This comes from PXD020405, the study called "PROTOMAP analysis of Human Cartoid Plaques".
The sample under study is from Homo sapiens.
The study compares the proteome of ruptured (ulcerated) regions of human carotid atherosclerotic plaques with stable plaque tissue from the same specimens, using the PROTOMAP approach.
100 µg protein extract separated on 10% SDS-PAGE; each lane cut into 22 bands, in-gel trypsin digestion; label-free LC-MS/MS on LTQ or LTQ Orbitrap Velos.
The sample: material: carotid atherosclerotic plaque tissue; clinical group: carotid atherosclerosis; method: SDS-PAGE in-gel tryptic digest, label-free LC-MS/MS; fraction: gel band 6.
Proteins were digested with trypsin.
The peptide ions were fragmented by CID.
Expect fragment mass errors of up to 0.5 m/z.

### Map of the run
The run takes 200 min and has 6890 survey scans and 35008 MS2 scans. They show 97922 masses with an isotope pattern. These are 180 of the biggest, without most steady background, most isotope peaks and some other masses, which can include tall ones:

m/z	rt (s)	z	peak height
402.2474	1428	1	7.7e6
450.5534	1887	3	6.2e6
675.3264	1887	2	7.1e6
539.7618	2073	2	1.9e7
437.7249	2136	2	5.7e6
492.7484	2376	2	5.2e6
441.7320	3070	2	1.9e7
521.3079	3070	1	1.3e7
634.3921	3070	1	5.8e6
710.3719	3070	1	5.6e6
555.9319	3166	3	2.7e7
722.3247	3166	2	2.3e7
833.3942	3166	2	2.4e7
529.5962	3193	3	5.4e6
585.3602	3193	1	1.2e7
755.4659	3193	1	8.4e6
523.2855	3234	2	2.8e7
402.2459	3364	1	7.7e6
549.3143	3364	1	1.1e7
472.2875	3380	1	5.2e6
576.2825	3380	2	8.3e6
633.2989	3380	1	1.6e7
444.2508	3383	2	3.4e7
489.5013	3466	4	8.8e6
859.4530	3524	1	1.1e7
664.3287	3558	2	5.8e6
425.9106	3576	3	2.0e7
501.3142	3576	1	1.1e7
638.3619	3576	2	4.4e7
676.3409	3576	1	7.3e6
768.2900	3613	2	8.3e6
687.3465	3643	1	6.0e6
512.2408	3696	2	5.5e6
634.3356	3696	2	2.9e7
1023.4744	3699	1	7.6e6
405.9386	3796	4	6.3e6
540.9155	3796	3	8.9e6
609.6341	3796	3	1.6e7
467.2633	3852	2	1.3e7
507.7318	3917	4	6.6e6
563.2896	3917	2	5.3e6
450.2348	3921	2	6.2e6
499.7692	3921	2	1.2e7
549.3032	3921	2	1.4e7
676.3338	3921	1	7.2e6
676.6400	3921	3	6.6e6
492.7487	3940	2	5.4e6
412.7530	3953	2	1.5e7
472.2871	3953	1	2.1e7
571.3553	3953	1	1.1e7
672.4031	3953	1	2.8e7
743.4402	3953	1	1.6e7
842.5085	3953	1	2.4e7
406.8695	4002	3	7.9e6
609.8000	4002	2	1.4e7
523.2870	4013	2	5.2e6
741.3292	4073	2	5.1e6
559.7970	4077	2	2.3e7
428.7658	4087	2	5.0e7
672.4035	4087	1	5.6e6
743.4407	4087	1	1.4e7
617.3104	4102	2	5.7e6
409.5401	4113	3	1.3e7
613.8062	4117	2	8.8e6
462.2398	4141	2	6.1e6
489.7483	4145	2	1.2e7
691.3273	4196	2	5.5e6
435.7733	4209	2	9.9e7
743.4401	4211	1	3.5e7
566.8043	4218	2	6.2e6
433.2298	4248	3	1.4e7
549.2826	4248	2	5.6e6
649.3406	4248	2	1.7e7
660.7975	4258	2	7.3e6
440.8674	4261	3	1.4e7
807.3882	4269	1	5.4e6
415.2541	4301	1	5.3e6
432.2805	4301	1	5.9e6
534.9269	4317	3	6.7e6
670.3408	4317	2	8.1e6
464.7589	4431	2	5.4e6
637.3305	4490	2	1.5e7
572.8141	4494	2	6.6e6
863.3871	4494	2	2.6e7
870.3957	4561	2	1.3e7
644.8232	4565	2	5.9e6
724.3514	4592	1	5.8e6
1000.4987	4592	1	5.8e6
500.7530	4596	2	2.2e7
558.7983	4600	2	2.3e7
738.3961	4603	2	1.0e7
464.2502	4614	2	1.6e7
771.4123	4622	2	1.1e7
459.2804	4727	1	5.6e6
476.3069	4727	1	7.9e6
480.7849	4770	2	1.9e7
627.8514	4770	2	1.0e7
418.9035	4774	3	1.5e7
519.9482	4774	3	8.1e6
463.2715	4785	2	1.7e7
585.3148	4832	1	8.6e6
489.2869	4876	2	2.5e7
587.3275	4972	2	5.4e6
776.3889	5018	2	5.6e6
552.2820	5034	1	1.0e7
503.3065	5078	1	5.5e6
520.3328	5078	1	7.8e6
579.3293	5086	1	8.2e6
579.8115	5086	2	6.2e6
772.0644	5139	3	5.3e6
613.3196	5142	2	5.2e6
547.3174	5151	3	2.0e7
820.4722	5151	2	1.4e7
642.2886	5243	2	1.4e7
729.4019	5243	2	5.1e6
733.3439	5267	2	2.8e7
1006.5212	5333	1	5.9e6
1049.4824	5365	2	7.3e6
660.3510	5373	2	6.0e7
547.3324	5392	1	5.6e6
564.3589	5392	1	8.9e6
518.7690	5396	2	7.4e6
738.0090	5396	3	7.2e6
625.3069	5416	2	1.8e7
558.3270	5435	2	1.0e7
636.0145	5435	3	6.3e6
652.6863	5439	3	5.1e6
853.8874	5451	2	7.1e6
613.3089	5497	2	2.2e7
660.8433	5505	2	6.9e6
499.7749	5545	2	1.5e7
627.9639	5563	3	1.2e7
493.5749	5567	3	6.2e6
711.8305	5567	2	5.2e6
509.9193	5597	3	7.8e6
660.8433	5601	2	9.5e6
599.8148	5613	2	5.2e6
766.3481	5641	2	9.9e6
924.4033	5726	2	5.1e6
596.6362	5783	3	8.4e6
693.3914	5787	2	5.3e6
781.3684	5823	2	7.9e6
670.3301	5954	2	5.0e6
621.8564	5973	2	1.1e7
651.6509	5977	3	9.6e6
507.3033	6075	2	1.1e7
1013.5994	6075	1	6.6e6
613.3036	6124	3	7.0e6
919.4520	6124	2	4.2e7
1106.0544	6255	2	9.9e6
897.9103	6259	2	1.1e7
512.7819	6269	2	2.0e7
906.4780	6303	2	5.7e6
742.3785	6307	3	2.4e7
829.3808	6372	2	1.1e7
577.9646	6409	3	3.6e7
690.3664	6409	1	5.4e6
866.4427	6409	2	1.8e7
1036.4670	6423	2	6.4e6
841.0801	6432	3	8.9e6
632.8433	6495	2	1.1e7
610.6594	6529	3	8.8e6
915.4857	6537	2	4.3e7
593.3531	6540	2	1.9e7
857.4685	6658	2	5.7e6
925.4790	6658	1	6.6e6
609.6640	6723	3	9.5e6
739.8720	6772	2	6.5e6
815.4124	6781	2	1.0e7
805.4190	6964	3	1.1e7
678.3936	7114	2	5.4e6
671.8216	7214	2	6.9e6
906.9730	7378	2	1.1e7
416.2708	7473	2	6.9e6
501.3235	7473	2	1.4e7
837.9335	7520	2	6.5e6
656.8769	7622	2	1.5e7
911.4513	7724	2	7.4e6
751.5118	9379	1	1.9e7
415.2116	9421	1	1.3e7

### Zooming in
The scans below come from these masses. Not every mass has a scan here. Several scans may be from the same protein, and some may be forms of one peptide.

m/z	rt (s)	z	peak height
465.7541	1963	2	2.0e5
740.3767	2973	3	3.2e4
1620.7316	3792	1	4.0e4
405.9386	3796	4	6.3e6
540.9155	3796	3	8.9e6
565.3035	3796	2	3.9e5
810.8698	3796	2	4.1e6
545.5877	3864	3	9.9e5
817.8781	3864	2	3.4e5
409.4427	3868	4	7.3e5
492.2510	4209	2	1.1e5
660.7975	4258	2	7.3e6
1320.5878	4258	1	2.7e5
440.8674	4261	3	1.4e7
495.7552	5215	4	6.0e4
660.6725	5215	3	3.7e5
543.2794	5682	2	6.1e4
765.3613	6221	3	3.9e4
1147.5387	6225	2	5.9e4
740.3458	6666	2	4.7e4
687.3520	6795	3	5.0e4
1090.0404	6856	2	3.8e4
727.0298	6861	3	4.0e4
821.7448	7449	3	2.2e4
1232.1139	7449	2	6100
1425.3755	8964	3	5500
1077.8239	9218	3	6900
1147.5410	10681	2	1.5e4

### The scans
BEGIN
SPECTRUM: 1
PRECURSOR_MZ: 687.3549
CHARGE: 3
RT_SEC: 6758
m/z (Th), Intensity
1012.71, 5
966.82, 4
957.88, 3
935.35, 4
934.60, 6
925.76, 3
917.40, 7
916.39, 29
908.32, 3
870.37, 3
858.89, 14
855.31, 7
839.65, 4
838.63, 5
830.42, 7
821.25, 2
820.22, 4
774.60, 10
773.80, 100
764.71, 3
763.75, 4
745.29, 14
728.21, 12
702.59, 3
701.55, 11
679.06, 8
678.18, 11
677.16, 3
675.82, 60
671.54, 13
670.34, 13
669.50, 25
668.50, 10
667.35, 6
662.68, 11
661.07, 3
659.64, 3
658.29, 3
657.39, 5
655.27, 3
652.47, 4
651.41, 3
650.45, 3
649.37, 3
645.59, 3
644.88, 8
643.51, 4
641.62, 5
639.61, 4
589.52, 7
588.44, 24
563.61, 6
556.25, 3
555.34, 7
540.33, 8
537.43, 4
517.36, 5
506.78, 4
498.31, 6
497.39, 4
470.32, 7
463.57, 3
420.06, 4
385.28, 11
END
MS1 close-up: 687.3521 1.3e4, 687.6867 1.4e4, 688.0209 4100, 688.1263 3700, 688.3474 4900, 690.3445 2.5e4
Interpretation: QTDGLGLSYLSSHIANVER, 0.99
Protein: Gelsolin (GSN, P06396)
Fragment ions: 517.36 = y4; 588.44 = y5; 701.55 = y6; 745.29 = y13++; 773.80 = y14++; 858.89 = y16++; 916.39 = y17++; 385.28 = y3-H2O or b4-NH3; 728.21 = b14-H2O++ or b14-NH3++; 589.52 = y5 isotope; 702.59 = y6 isotope

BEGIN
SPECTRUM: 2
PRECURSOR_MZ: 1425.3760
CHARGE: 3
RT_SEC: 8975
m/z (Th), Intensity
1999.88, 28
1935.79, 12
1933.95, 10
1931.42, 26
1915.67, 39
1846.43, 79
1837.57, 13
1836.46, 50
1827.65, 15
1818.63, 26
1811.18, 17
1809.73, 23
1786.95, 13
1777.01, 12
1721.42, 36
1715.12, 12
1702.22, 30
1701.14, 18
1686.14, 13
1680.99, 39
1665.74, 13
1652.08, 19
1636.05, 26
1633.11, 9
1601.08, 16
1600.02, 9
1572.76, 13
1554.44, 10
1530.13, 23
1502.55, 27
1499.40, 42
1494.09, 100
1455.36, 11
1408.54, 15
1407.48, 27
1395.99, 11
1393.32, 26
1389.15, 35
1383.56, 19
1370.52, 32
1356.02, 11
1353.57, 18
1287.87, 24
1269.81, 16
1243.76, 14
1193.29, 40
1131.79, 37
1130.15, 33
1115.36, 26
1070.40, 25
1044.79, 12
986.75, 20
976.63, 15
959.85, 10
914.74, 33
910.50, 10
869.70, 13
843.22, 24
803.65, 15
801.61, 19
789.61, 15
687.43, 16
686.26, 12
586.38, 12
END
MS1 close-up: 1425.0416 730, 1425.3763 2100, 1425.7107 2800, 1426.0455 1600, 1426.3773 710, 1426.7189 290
Interpretation: QGQIIYNWQGAQSTQDEVAASAILTAQLDEELGGTPVQSR with an M+1 precursor, 0.30; else QGQIIYN[+0.9840]WQGAQSTQDEVAASAILTAQLDEELGGTPVQSR, 0.25; else QGQIIYNWQ[+0.9840]GAQSTQDEVAASAILTAQLDEELGGTPVQSR, 0.10; else QGQ[+0.9840]IIYNWQGAQSTQDEVAASAILTAQLDEELGGTPVQSR, 0.05
Protein: Gelsolin (GSN, P06396), if the peptide is right
Fragment ions for the leading candidate: 586.38 = y5; 687.43 = y6; 801.61 = y8; 914.74 = y9; 1287.87 = y12; 1600.02 = y15; 1701.14 = y16; 1636.05 = y32++; 1131.79 = b9; 1494.09 = b28++; 1269.81 = y12-H2O; 986.75 = b8-NH3; 789.61 = a7

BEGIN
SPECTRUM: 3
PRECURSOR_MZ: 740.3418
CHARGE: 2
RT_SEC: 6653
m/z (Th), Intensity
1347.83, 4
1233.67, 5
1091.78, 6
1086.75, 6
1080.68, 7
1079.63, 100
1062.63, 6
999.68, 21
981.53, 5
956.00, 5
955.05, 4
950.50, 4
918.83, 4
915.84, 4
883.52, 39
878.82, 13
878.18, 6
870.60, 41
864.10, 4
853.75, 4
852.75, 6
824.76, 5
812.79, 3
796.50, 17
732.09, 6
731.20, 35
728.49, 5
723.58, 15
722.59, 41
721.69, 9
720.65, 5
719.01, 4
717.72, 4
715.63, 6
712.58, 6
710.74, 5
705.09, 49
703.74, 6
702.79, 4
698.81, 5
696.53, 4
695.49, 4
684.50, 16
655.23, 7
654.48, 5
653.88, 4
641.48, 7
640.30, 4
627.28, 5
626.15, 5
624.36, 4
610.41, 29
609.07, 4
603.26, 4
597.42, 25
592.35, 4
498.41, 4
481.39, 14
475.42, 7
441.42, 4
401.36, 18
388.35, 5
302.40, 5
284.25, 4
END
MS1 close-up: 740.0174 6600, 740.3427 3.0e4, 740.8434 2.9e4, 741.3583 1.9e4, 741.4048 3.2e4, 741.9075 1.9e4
Interpretation: ATEVPVSWESFNN, 0.99
Protein: Gelsolin (GSN, P06396)
Fragment ions: 481.39 = y4; 610.41 = y5; 796.50 = y6; 883.52 = y7; 1079.63 = y9; 302.40 = b3; 401.36 = b4; 498.41 = b5; 597.42 = b6; 684.50 = b7; 870.60 = b8; 999.68 = b9; 1086.75 = b10; 1233.67 = b11; 1347.83 = b12; 592.35 = y5-H2O; 1062.63 = y9-NH3; 284.25 = b3-H2O; 981.53 = b9-H2O; 731.20 = p-H2O++; 1080.68 = y9 isotope

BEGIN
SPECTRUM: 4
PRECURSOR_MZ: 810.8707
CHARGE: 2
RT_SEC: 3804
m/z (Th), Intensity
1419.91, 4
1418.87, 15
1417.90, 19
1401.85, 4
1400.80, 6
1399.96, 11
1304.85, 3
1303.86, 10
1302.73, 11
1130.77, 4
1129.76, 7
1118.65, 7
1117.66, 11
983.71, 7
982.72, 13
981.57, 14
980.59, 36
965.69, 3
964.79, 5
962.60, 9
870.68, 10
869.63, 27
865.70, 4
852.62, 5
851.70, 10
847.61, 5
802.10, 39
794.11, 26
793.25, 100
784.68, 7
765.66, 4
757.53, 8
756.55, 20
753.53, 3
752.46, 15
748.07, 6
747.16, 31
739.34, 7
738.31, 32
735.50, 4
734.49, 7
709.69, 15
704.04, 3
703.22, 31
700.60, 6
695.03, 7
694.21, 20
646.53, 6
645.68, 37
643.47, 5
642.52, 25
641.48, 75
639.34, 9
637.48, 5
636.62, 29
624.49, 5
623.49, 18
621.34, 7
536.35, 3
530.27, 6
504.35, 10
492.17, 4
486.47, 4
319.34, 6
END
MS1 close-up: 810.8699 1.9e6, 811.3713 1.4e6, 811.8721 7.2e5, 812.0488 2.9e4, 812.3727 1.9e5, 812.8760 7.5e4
Interpretation: SEDC[+57.0215]FILDHGKDGK, 0.99
Protein: Gelsolin (GSN, P06396)
Fragment ions: 319.34 = y3; 504.35 = y5; 641.48 = y6; 756.55 = y7; 869.63 = y8; 982.72 = y9; 1129.76 = y10; 645.68 = y11++; 703.22 = y12++; 639.34 = b5; 752.46 = b6; 980.59 = b8; 1117.66 = b9; 1302.73 = b11; 1417.90 = b12; 709.69 = b12++; 738.31 = b13++; 486.47 = y5-H2O; 623.49 = y6-H2O; 851.70 = y8-H2O; 964.79 = y9-H2O; 636.62 = y11-H2O++; 694.21 = y12-H2O++; 621.34 = b5-H2O; 734.49 = b6-H2O; 847.61 = b7-H2O; 962.60 = b8-H2O; 802.10 = p-H2O++; 642.52 = y6 isotope; 735.50 = b6-H2O isotope; 753.53 = b6 isotope; 757.53 = y7 isotope; 870.68 = y8 isotope; 981.57 = b8 isotope; 983.71 = y9 isotope; 1118.65 = b9 isotope; 1130.77 = y10 isotope; 1303.86 = b11 isotope; 1418.87 = b12 isotope

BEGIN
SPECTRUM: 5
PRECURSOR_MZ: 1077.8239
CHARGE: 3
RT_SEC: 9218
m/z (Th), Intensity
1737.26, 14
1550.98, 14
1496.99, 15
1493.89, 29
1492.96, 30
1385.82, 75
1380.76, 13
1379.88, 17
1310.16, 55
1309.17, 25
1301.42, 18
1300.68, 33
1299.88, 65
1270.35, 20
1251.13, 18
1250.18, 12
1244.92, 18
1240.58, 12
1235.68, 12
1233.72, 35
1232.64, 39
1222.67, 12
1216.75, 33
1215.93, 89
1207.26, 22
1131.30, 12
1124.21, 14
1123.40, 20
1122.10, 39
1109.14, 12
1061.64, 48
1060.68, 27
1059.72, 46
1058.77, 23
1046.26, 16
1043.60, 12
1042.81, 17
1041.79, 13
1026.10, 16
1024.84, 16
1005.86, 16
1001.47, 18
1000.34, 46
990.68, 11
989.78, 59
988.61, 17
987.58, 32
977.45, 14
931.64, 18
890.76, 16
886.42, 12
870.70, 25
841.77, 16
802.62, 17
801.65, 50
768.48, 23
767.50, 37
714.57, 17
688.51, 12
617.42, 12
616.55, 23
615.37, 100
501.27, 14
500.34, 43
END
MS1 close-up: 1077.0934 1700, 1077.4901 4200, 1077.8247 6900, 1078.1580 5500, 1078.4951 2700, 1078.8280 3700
Interpretation: Q[+0.9840]GFEPPSFVGWFLGWDDDYWSVDPLDR, 0.35; else QGFEPPSFVGWFLGWDDDYWSVDPLDR with an M+1 precursor, 0.15
Protein: Gelsolin (GSN, P06396), if the peptide is right
Fragment ions for the leading candidate: 500.34 = y4; 615.37 = y5; 714.57 = y6; 801.65 = y7; 987.58 = y8; 841.77 = y13++; 1000.34 = y16++; 1244.92 = y20++; 1550.98 = b14; 1041.79 = b18++; 1123.40 = b19++; 1215.93 = b20++; 1309.17 = b22++; 1235.68 = y20-H2O++; 1207.26 = b20-H2O++; 501.27 = y4 isotope; 616.55 = y5 isotope; 802.62 = y7 isotope; 988.61 = y8 isotope

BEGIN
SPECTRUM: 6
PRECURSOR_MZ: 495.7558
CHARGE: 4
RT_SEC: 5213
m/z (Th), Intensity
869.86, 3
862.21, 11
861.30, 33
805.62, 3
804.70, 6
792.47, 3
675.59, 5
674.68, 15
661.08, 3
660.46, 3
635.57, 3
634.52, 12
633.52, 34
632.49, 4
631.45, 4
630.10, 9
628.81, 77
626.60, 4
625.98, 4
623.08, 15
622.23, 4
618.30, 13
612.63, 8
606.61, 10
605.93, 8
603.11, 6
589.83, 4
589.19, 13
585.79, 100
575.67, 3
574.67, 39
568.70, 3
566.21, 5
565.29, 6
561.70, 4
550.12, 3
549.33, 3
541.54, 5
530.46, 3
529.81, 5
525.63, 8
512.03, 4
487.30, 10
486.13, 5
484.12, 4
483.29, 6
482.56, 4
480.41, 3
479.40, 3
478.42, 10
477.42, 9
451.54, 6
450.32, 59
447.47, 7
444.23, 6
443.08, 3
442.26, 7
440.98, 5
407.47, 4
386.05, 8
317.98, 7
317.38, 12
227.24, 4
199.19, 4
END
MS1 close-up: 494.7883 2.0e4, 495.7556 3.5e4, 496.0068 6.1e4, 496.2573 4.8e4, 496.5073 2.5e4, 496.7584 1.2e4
Interpretation: PEARPNSMVVEHPEFLK, 0.99
Protein: Gelsolin (GSN, P06396)
Fragment ions: 633.52 = y5; 317.38 = y5++; 549.33 = y9++; 477.42 = y12+++; 585.79 = y15+++; 628.81 = y16+++; 227.24 = b2; 674.68 = b12++; 525.63 = b14+++; 861.30 = b15++; 574.67 = b15+++; 199.19 = a2; 450.32 = y7++ or b12+++; 605.93 = b11++ or y10-H2O++; 634.52 = y5 isotope

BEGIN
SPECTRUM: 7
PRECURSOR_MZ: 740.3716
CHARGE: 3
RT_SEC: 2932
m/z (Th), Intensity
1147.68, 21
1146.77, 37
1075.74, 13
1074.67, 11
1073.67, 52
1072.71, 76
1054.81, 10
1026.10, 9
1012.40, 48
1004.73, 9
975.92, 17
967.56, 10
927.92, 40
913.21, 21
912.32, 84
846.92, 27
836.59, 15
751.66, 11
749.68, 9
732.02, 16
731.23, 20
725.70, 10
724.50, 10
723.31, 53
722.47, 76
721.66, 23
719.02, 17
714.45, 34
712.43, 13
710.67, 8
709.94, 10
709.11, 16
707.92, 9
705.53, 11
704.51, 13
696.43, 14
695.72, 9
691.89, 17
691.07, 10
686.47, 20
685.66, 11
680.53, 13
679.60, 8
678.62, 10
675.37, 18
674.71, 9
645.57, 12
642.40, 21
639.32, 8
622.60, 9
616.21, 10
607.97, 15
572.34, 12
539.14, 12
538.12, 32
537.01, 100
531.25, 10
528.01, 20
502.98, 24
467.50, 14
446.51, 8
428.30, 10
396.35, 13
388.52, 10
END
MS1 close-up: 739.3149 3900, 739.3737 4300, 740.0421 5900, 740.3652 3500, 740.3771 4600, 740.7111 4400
Interpretation: APVQPQQSPAAAPGGTDEKPSGK with an M+1 precursor, 0.40; else APVQPQQ[+0.9840]SPAAAPGGTDEKPSGK, 0.20; else APVQPQ[+0.9840]QSPAAAPGGTDEKPSGK, 0.15
Protein: 26S proteasome non-ATPase regulatory subunit 2 (PSMD2, Q13200), if the peptide is right
Fragment ions for the leading candidate: 388.52 = y4; 645.57 = y6; 1072.71 = y11; 537.01 = y11++; 572.34 = y12++; 607.97 = y13++; 912.32 = y19++; 396.35 = b4; 749.68 = b7; 836.59 = b8; 1004.73 = b10; 1075.74 = b11; 1146.77 = b12; 622.60 = b13++; 1073.67 = y11 isotope; 1147.68 = b12 isotope

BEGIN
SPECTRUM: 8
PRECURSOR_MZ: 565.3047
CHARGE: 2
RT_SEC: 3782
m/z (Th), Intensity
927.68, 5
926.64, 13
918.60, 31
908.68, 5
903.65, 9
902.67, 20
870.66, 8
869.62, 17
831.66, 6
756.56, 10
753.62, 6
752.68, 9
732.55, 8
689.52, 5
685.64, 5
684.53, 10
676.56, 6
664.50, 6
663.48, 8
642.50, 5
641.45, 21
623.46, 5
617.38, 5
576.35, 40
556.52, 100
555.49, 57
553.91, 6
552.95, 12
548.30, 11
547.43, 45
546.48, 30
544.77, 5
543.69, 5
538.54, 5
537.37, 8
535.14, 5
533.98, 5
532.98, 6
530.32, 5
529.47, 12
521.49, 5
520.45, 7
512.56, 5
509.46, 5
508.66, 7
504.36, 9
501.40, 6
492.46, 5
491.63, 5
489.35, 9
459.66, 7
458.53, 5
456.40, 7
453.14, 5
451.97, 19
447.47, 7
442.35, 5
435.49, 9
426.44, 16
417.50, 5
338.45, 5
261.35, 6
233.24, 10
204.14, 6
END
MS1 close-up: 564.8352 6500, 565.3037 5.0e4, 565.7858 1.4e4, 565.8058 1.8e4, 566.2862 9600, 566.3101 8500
Against scan 4, the neutral mass is about 491.13 Da lighter. The two peak together, so the shorter may have broken off the longer in the ion source. The peaks in common include scan 4's y5, y6, y7 and y8. Shifted by that mass: that scan's b6 to 261.35 (b2 here), b8 to 489.35 (b4 here), b12 to 926.64 (b8 here).
Interpretation: FILDHGKDGK, 0.99
Protein: Gelsolin (GSN, P06396)
Fragment ions: 204.14 = y2; 447.47 = y4; 504.36 = y5; 641.45 = y6; 756.56 = y7; 869.62 = y8; 435.49 = y8++; 261.35 = b2; 489.35 = b4; 926.64 = b8; 623.46 = y6-H2O; 426.44 = y8-H2O++; 908.68 = b8-H2O; 233.24 = a2; 556.52 = p-H2O++; 642.50 = y6 isotope; 870.66 = y8 isotope; 927.68 = b8 isotope

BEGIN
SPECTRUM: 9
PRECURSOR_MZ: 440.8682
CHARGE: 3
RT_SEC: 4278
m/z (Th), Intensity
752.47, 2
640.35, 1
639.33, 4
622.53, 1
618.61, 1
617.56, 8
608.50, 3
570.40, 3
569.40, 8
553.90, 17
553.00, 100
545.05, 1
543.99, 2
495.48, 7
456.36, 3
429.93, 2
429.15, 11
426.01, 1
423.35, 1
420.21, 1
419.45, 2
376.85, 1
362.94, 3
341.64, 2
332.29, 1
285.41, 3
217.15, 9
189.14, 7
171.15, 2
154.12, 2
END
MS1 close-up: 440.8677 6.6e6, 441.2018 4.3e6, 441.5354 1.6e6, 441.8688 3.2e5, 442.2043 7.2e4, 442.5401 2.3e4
Against scan 4, the neutral mass is about 300.14 Da lighter. The peaks in common include scan 4's b5. Moved by the same mass, divided by the ion's charge: that scan's y7 to 456.36 (y4 here), y8 to 569.40 (y5 here), y11++ to 495.48 (y8++ here), y12++ to 553.00 (y9++ here).
Interpretation: SEDC[+57.0215]FILDHGK, 0.99
Protein: Gelsolin (GSN, P06396)
Fragment ions: 171.15 = y3++; 456.36 = y4; 569.40 = y5; 285.41 = y5++; 495.48 = y8++; 553.00 = y9++; 617.56 = y10++; 217.15 = b2; 639.33 = b5; 608.50 = y10-H2O++; 189.14 = a2; 570.40 = y5 isotope; 640.35 = b5 isotope

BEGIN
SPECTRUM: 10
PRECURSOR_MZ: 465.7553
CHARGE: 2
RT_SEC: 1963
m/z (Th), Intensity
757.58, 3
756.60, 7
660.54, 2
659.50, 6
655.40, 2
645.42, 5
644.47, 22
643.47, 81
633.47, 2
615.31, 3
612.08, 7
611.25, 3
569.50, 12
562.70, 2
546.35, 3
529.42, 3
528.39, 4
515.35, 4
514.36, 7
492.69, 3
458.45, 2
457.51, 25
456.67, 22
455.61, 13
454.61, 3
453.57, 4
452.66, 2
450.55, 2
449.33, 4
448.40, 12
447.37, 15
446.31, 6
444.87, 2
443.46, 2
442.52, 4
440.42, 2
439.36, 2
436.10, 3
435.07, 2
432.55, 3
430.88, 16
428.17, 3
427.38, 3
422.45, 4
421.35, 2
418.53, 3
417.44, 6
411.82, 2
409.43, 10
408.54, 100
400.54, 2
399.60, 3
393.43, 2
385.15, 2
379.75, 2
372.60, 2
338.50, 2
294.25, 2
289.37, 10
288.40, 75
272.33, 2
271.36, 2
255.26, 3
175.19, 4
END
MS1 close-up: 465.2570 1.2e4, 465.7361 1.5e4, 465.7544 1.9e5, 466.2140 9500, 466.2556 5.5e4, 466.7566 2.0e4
Interpretation: DRIEEIR, 0.90
Fragment ions: 175.19 = y1; 288.40 = y2; 417.44 = y3; 546.35 = y4; 659.50 = y5; 408.54 = y6++; 272.33 = b2; 514.36 = b4; 643.47 = b5; 756.60 = b6; 528.39 = y4-H2O; 255.26 = b2-NH3; 456.67 = p-H2O++; 644.47 = b5 isotope; 660.54 = y5 isotope; 757.58 = b6 isotope

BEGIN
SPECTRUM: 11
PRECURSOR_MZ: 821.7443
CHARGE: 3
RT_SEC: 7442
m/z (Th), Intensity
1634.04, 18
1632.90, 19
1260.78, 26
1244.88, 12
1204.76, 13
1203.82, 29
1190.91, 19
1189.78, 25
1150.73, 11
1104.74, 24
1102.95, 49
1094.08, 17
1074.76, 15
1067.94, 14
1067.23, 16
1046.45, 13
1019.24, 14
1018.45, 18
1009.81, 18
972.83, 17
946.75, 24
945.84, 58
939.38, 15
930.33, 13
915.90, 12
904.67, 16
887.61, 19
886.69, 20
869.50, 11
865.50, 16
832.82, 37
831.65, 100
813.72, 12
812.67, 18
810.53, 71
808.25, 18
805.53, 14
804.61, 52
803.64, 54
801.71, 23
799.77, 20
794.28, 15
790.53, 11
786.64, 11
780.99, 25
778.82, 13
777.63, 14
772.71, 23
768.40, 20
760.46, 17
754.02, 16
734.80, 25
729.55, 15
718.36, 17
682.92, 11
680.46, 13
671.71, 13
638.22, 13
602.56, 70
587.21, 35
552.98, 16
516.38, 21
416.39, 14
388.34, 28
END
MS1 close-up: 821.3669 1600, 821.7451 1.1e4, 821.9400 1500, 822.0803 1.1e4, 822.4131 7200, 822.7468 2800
Interpretation: VSNGAGTMSVSLVADENPFAQGALK, 0.99
Protein: Gelsolin (GSN, P06396)
Fragment ions: 388.34 = y4; 516.38 = y5; 734.80 = y7; 831.65 = y8; 416.39 = y8++; 945.84 = y9; 1074.76 = y10; 1189.78 = y11; 1260.78 = y12; 680.46 = y13++; 1018.45 = y20++; 718.36 = b8; 904.67 = b10; 1104.74 = b12; 552.98 = b12++; 1203.82 = b13; 602.56 = b13++; 638.22 = b14++; 1632.90 = b17; 865.50 = b18++; 1067.23 = b22++; 1102.95 = b23++; 808.25 = b17-H2O++; 587.21 = b7 or y6; 930.33 = b19-H2O++ or y18-H2O++; 939.38 = y18++ or b19++; 832.82 = y8 isotope; 946.75 = y9 isotope; 1190.91 = y11 isotope; 1204.76 = b13 isotope; 1634.04 = b17 isotope

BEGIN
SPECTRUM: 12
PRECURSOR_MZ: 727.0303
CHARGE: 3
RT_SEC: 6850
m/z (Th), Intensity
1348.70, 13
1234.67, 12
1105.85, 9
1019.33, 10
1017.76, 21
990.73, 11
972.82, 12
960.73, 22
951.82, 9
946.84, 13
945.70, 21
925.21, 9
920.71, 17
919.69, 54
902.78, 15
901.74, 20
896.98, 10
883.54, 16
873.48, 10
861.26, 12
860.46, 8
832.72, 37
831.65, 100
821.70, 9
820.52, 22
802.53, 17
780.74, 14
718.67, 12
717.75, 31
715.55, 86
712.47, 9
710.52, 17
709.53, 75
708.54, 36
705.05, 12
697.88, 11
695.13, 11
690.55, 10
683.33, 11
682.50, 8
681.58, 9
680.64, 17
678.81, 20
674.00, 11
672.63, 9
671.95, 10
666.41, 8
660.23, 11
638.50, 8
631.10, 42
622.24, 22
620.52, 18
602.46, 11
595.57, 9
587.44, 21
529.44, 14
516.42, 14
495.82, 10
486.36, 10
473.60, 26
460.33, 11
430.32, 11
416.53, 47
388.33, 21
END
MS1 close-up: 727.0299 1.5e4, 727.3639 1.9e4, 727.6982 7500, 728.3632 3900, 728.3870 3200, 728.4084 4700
Compared with scan 11, the neutral mass is about 284.14 Da lighter. Shared peaks include that scan's y4, y5, y8, y8++, y9 and y13++. Moved by the same mass, divided by the ion's charge: that scan's b10 to 620.52 (b7 here), b12 to 820.52 (b9 here), b13 to 919.69 (b10 here), b14++ to 495.82 (b11++ here), b17 to 1348.70 (b14 here).
Interpretation: GAGTM[+15.9949]SVSLVADENPFAQGALK, 0.99
Protein: Gelsolin (GSN, P06396)
Fragment ions: 388.33 = y4; 516.42 = y5; 587.44 = y6; 831.65 = y8; 416.53 = y8++; 945.70 = y9; 473.60 = y9++; 595.57 = y11++; 631.10 = y12++; 680.64 = y13++; 780.74 = y15++; 873.48 = y17++; 620.52 = b7; 820.52 = b9; 919.69 = b10; 990.73 = b11; 495.82 = b11++; 1105.85 = b12; 1234.67 = b13; 1348.70 = b14; 925.21 = b19++; 960.73 = b20++; 602.46 = b7-H2O; 802.53 = b9-H2O; 951.82 = b20-H2O++; 821.70 = b9 isotope; 920.71 = b10 isotope; 946.84 = y9 isotope

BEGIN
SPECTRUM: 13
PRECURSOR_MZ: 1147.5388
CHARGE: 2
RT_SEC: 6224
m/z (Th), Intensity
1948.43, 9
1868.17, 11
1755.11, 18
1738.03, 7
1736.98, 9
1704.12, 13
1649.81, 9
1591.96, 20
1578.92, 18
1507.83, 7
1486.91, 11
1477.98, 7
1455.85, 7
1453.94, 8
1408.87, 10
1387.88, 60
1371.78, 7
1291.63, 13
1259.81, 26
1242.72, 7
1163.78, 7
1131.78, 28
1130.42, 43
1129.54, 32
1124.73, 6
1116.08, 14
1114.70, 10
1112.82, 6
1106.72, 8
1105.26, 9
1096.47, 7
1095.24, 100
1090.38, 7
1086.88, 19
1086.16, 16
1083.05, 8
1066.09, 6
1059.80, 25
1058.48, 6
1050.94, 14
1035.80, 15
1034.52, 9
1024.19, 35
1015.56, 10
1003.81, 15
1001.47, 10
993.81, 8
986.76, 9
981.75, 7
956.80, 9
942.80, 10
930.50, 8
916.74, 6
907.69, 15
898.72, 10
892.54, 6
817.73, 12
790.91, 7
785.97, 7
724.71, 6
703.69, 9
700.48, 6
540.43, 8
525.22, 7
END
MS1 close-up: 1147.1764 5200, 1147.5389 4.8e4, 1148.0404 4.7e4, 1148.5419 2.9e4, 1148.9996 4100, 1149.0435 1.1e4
Interpretation: QGQIIYNWQGAQSTQDEVAAS, 0.99
Protein: Gelsolin (GSN, P06396)
Fragment ions: 907.69 = y9; 1035.80 = y10; 1106.72 = y11; 1163.78 = y12; 1291.63 = y13; 1477.98 = y14; 1591.96 = y15; 1755.11 = y16; 1868.17 = y17; 540.43 = b5; 703.69 = b6; 817.73 = b7; 1003.81 = b8; 1131.78 = b9; 1259.81 = b11; 1387.88 = b12; 1704.12 = b15; 1736.98 = y16-H2O; 986.76 = b8-NH3; 1114.70 = b9-NH3; 1242.72 = b11-NH3

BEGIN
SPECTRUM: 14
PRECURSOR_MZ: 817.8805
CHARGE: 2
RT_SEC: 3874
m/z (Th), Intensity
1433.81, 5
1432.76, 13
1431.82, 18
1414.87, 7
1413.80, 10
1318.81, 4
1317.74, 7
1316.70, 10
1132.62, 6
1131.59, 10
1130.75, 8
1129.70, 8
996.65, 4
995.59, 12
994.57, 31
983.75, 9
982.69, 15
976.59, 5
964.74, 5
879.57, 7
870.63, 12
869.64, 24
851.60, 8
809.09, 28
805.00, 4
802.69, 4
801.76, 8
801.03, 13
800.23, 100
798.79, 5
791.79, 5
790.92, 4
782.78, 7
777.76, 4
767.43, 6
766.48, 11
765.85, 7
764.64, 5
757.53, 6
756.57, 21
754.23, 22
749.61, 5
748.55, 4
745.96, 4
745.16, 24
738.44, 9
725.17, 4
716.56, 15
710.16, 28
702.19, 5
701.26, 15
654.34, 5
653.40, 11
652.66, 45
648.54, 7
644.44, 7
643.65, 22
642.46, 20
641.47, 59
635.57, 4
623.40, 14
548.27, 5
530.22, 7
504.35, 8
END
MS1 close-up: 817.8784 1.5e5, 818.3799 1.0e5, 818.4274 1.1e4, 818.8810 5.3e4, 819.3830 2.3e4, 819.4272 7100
Compared with scan 4, the neutral mass is about 14.02 Da heavier. The peaks in common include that scan's y5, y6, y7, y8, y9 and y10. Shifted by that mass: that scan's b5 to 653.40, b6 to 766.48, b8 to 994.57, b9 to 1131.59, b11 to 1316.70.
Interpretation: SEDC[+71.0371]FILDHGKDGK, 0.90
Protein: Gelsolin (GSN, P06396)
Fragment ions: 504.35 = y5; 641.47 = y6; 756.57 = y7; 869.64 = y8; 982.69 = y9; 1129.70 = y10; 652.66 = y11++; 710.16 = y12++; 653.40 = b5; 766.48 = b6; 879.57 = b7; 994.57 = b8; 1131.59 = b9; 1316.70 = b11; 1431.82 = b12; 716.56 = b12++; 745.16 = b13++; 623.40 = y6-H2O; 851.60 = y8-H2O; 964.74 = y9-H2O; 643.65 = y11-H2O++; 748.55 = b6-H2O; 976.59 = b8-H2O; 1413.80 = b12-H2O; 738.44 = a6; 809.09 = p-H2O++; 642.46 = y6 isotope; 654.34 = b5 isotope; 757.53 = y7 isotope; 767.43 = b6 isotope; 870.63 = y8 isotope; 983.75 = y9 isotope; 995.59 = b8 isotope; 1132.62 = b9 isotope; 1317.74 = b11 isotope; 1432.76 = b12 isotope

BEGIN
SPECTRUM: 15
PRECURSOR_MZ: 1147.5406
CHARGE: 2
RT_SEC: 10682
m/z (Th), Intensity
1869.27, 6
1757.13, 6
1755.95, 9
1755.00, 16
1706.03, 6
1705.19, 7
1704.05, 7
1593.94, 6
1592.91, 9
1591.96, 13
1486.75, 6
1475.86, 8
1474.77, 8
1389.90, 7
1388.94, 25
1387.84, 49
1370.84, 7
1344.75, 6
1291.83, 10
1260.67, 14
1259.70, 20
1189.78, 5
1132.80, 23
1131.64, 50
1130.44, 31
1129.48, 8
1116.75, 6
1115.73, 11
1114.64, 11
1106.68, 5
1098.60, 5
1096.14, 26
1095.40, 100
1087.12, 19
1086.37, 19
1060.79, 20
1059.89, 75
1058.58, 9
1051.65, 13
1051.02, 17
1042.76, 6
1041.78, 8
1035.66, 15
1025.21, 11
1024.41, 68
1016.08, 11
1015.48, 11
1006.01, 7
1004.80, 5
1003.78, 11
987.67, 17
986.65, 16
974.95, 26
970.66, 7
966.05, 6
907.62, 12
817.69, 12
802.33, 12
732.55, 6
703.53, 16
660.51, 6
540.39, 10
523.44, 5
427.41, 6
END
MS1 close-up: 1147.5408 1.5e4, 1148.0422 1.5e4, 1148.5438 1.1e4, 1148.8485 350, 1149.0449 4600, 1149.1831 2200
Same precursor as scan 13, but 74 min later. The peaks in common include scan 13's b12, b15, y9, y10, y11, y13, y15 and y16.
Interpretation: QGQIIYNWQGAQSTQDEVAAS, 0.99
Protein: Gelsolin (GSN, P06396)
Fragment ions: 907.62 = y9; 1035.66 = y10; 1106.68 = y11; 1291.83 = y13; 1591.96 = y15; 1755.00 = y16; 427.41 = b4; 540.39 = b5; 703.53 = b6; 817.69 = b7; 1003.78 = b8; 1131.64 = b9; 1259.70 = b11; 1387.84 = b12; 1474.77 = b13; 1704.05 = b15; 523.44 = b5-NH3; 986.65 = b8-NH3; 1114.64 = b9-NH3; 1370.84 = b12-NH3; 1004.80 = b8 isotope; 1132.80 = b9 isotope; 1260.67 = b11 isotope; 1388.94 = b12 isotope; 1475.86 = b13 isotope; 1592.91 = y15 isotope; 1705.19 = b15 isotope; 1755.95 = y16 isotope

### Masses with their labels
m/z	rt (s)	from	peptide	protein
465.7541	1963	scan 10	DRIEEIR	-
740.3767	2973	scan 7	APVQPQQSPAAAPGGTDEKPSGK with an M+1 precursor (only a guess)	PSMD2, if the peptide is right
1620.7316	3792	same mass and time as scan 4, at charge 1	SEDC[+57.0215]FILDHGKDGK	GSN
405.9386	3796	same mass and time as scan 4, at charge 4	SEDC[+57.0215]FILDHGKDGK	GSN
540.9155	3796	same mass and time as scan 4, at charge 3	SEDC[+57.0215]FILDHGKDGK	GSN
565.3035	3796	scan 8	FILDHGKDGK	GSN
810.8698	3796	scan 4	SEDC[+57.0215]FILDHGKDGK	GSN
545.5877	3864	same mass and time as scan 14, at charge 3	SEDC[+71.0371]FILDHGKDGK	GSN
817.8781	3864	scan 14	SEDC[+71.0371]FILDHGKDGK	GSN
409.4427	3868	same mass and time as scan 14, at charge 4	SEDC[+71.0371]FILDHGKDGK	GSN
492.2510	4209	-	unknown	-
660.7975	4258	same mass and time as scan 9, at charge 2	SEDC[+57.0215]FILDHGK	GSN
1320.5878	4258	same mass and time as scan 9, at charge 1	SEDC[+57.0215]FILDHGK	GSN
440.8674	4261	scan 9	SEDC[+57.0215]FILDHGK	GSN
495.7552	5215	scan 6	PEARPNSMVVEHPEFLK	GSN
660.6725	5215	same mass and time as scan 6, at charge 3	PEARPNSMVVEHPEFLK	GSN
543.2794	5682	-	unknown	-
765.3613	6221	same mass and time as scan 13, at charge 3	QGQIIYNWQGAQSTQDEVAAS	GSN
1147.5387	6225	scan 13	QGQIIYNWQGAQSTQDEVAAS	GSN
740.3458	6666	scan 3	ATEVPVSWESFNN	GSN
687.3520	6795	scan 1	QTDGLGLSYLSSHIANVER	GSN
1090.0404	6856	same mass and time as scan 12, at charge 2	GAGTM[+15.9949]SVSLVADENPFAQGALK	GSN
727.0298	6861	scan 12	GAGTM[+15.9949]SVSLVADENPFAQGALK	GSN
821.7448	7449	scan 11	VSNGAGTMSVSLVADENPFAQGALK	GSN
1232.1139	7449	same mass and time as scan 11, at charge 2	VSNGAGTMSVSLVADENPFAQGALK	GSN
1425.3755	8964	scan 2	QGQIIYNWQGAQSTQDEVAASAILTAQLDEELGGTPVQSR with an M+1 precursor (only a guess)	GSN, if the peptide is right
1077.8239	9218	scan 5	Q[+0.9840]GFEPPSFVGWFLGWDDDYWSVDPLDR (only a guess)	GSN, if the peptide is right
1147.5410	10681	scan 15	QGQIIYNWQGAQSTQDEVAAS	GSN

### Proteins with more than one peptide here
- Scans 1, 3, 4, 6, 8, 9, 11, 12, 13, 14 and 15: 9 peptides of Gelsolin (GSN, P06396). These scans cover residues 45-61, 200-212, 303-341, 401-419 and 486-506 of its 782 residues. Scans 2 and 5 may belong here too.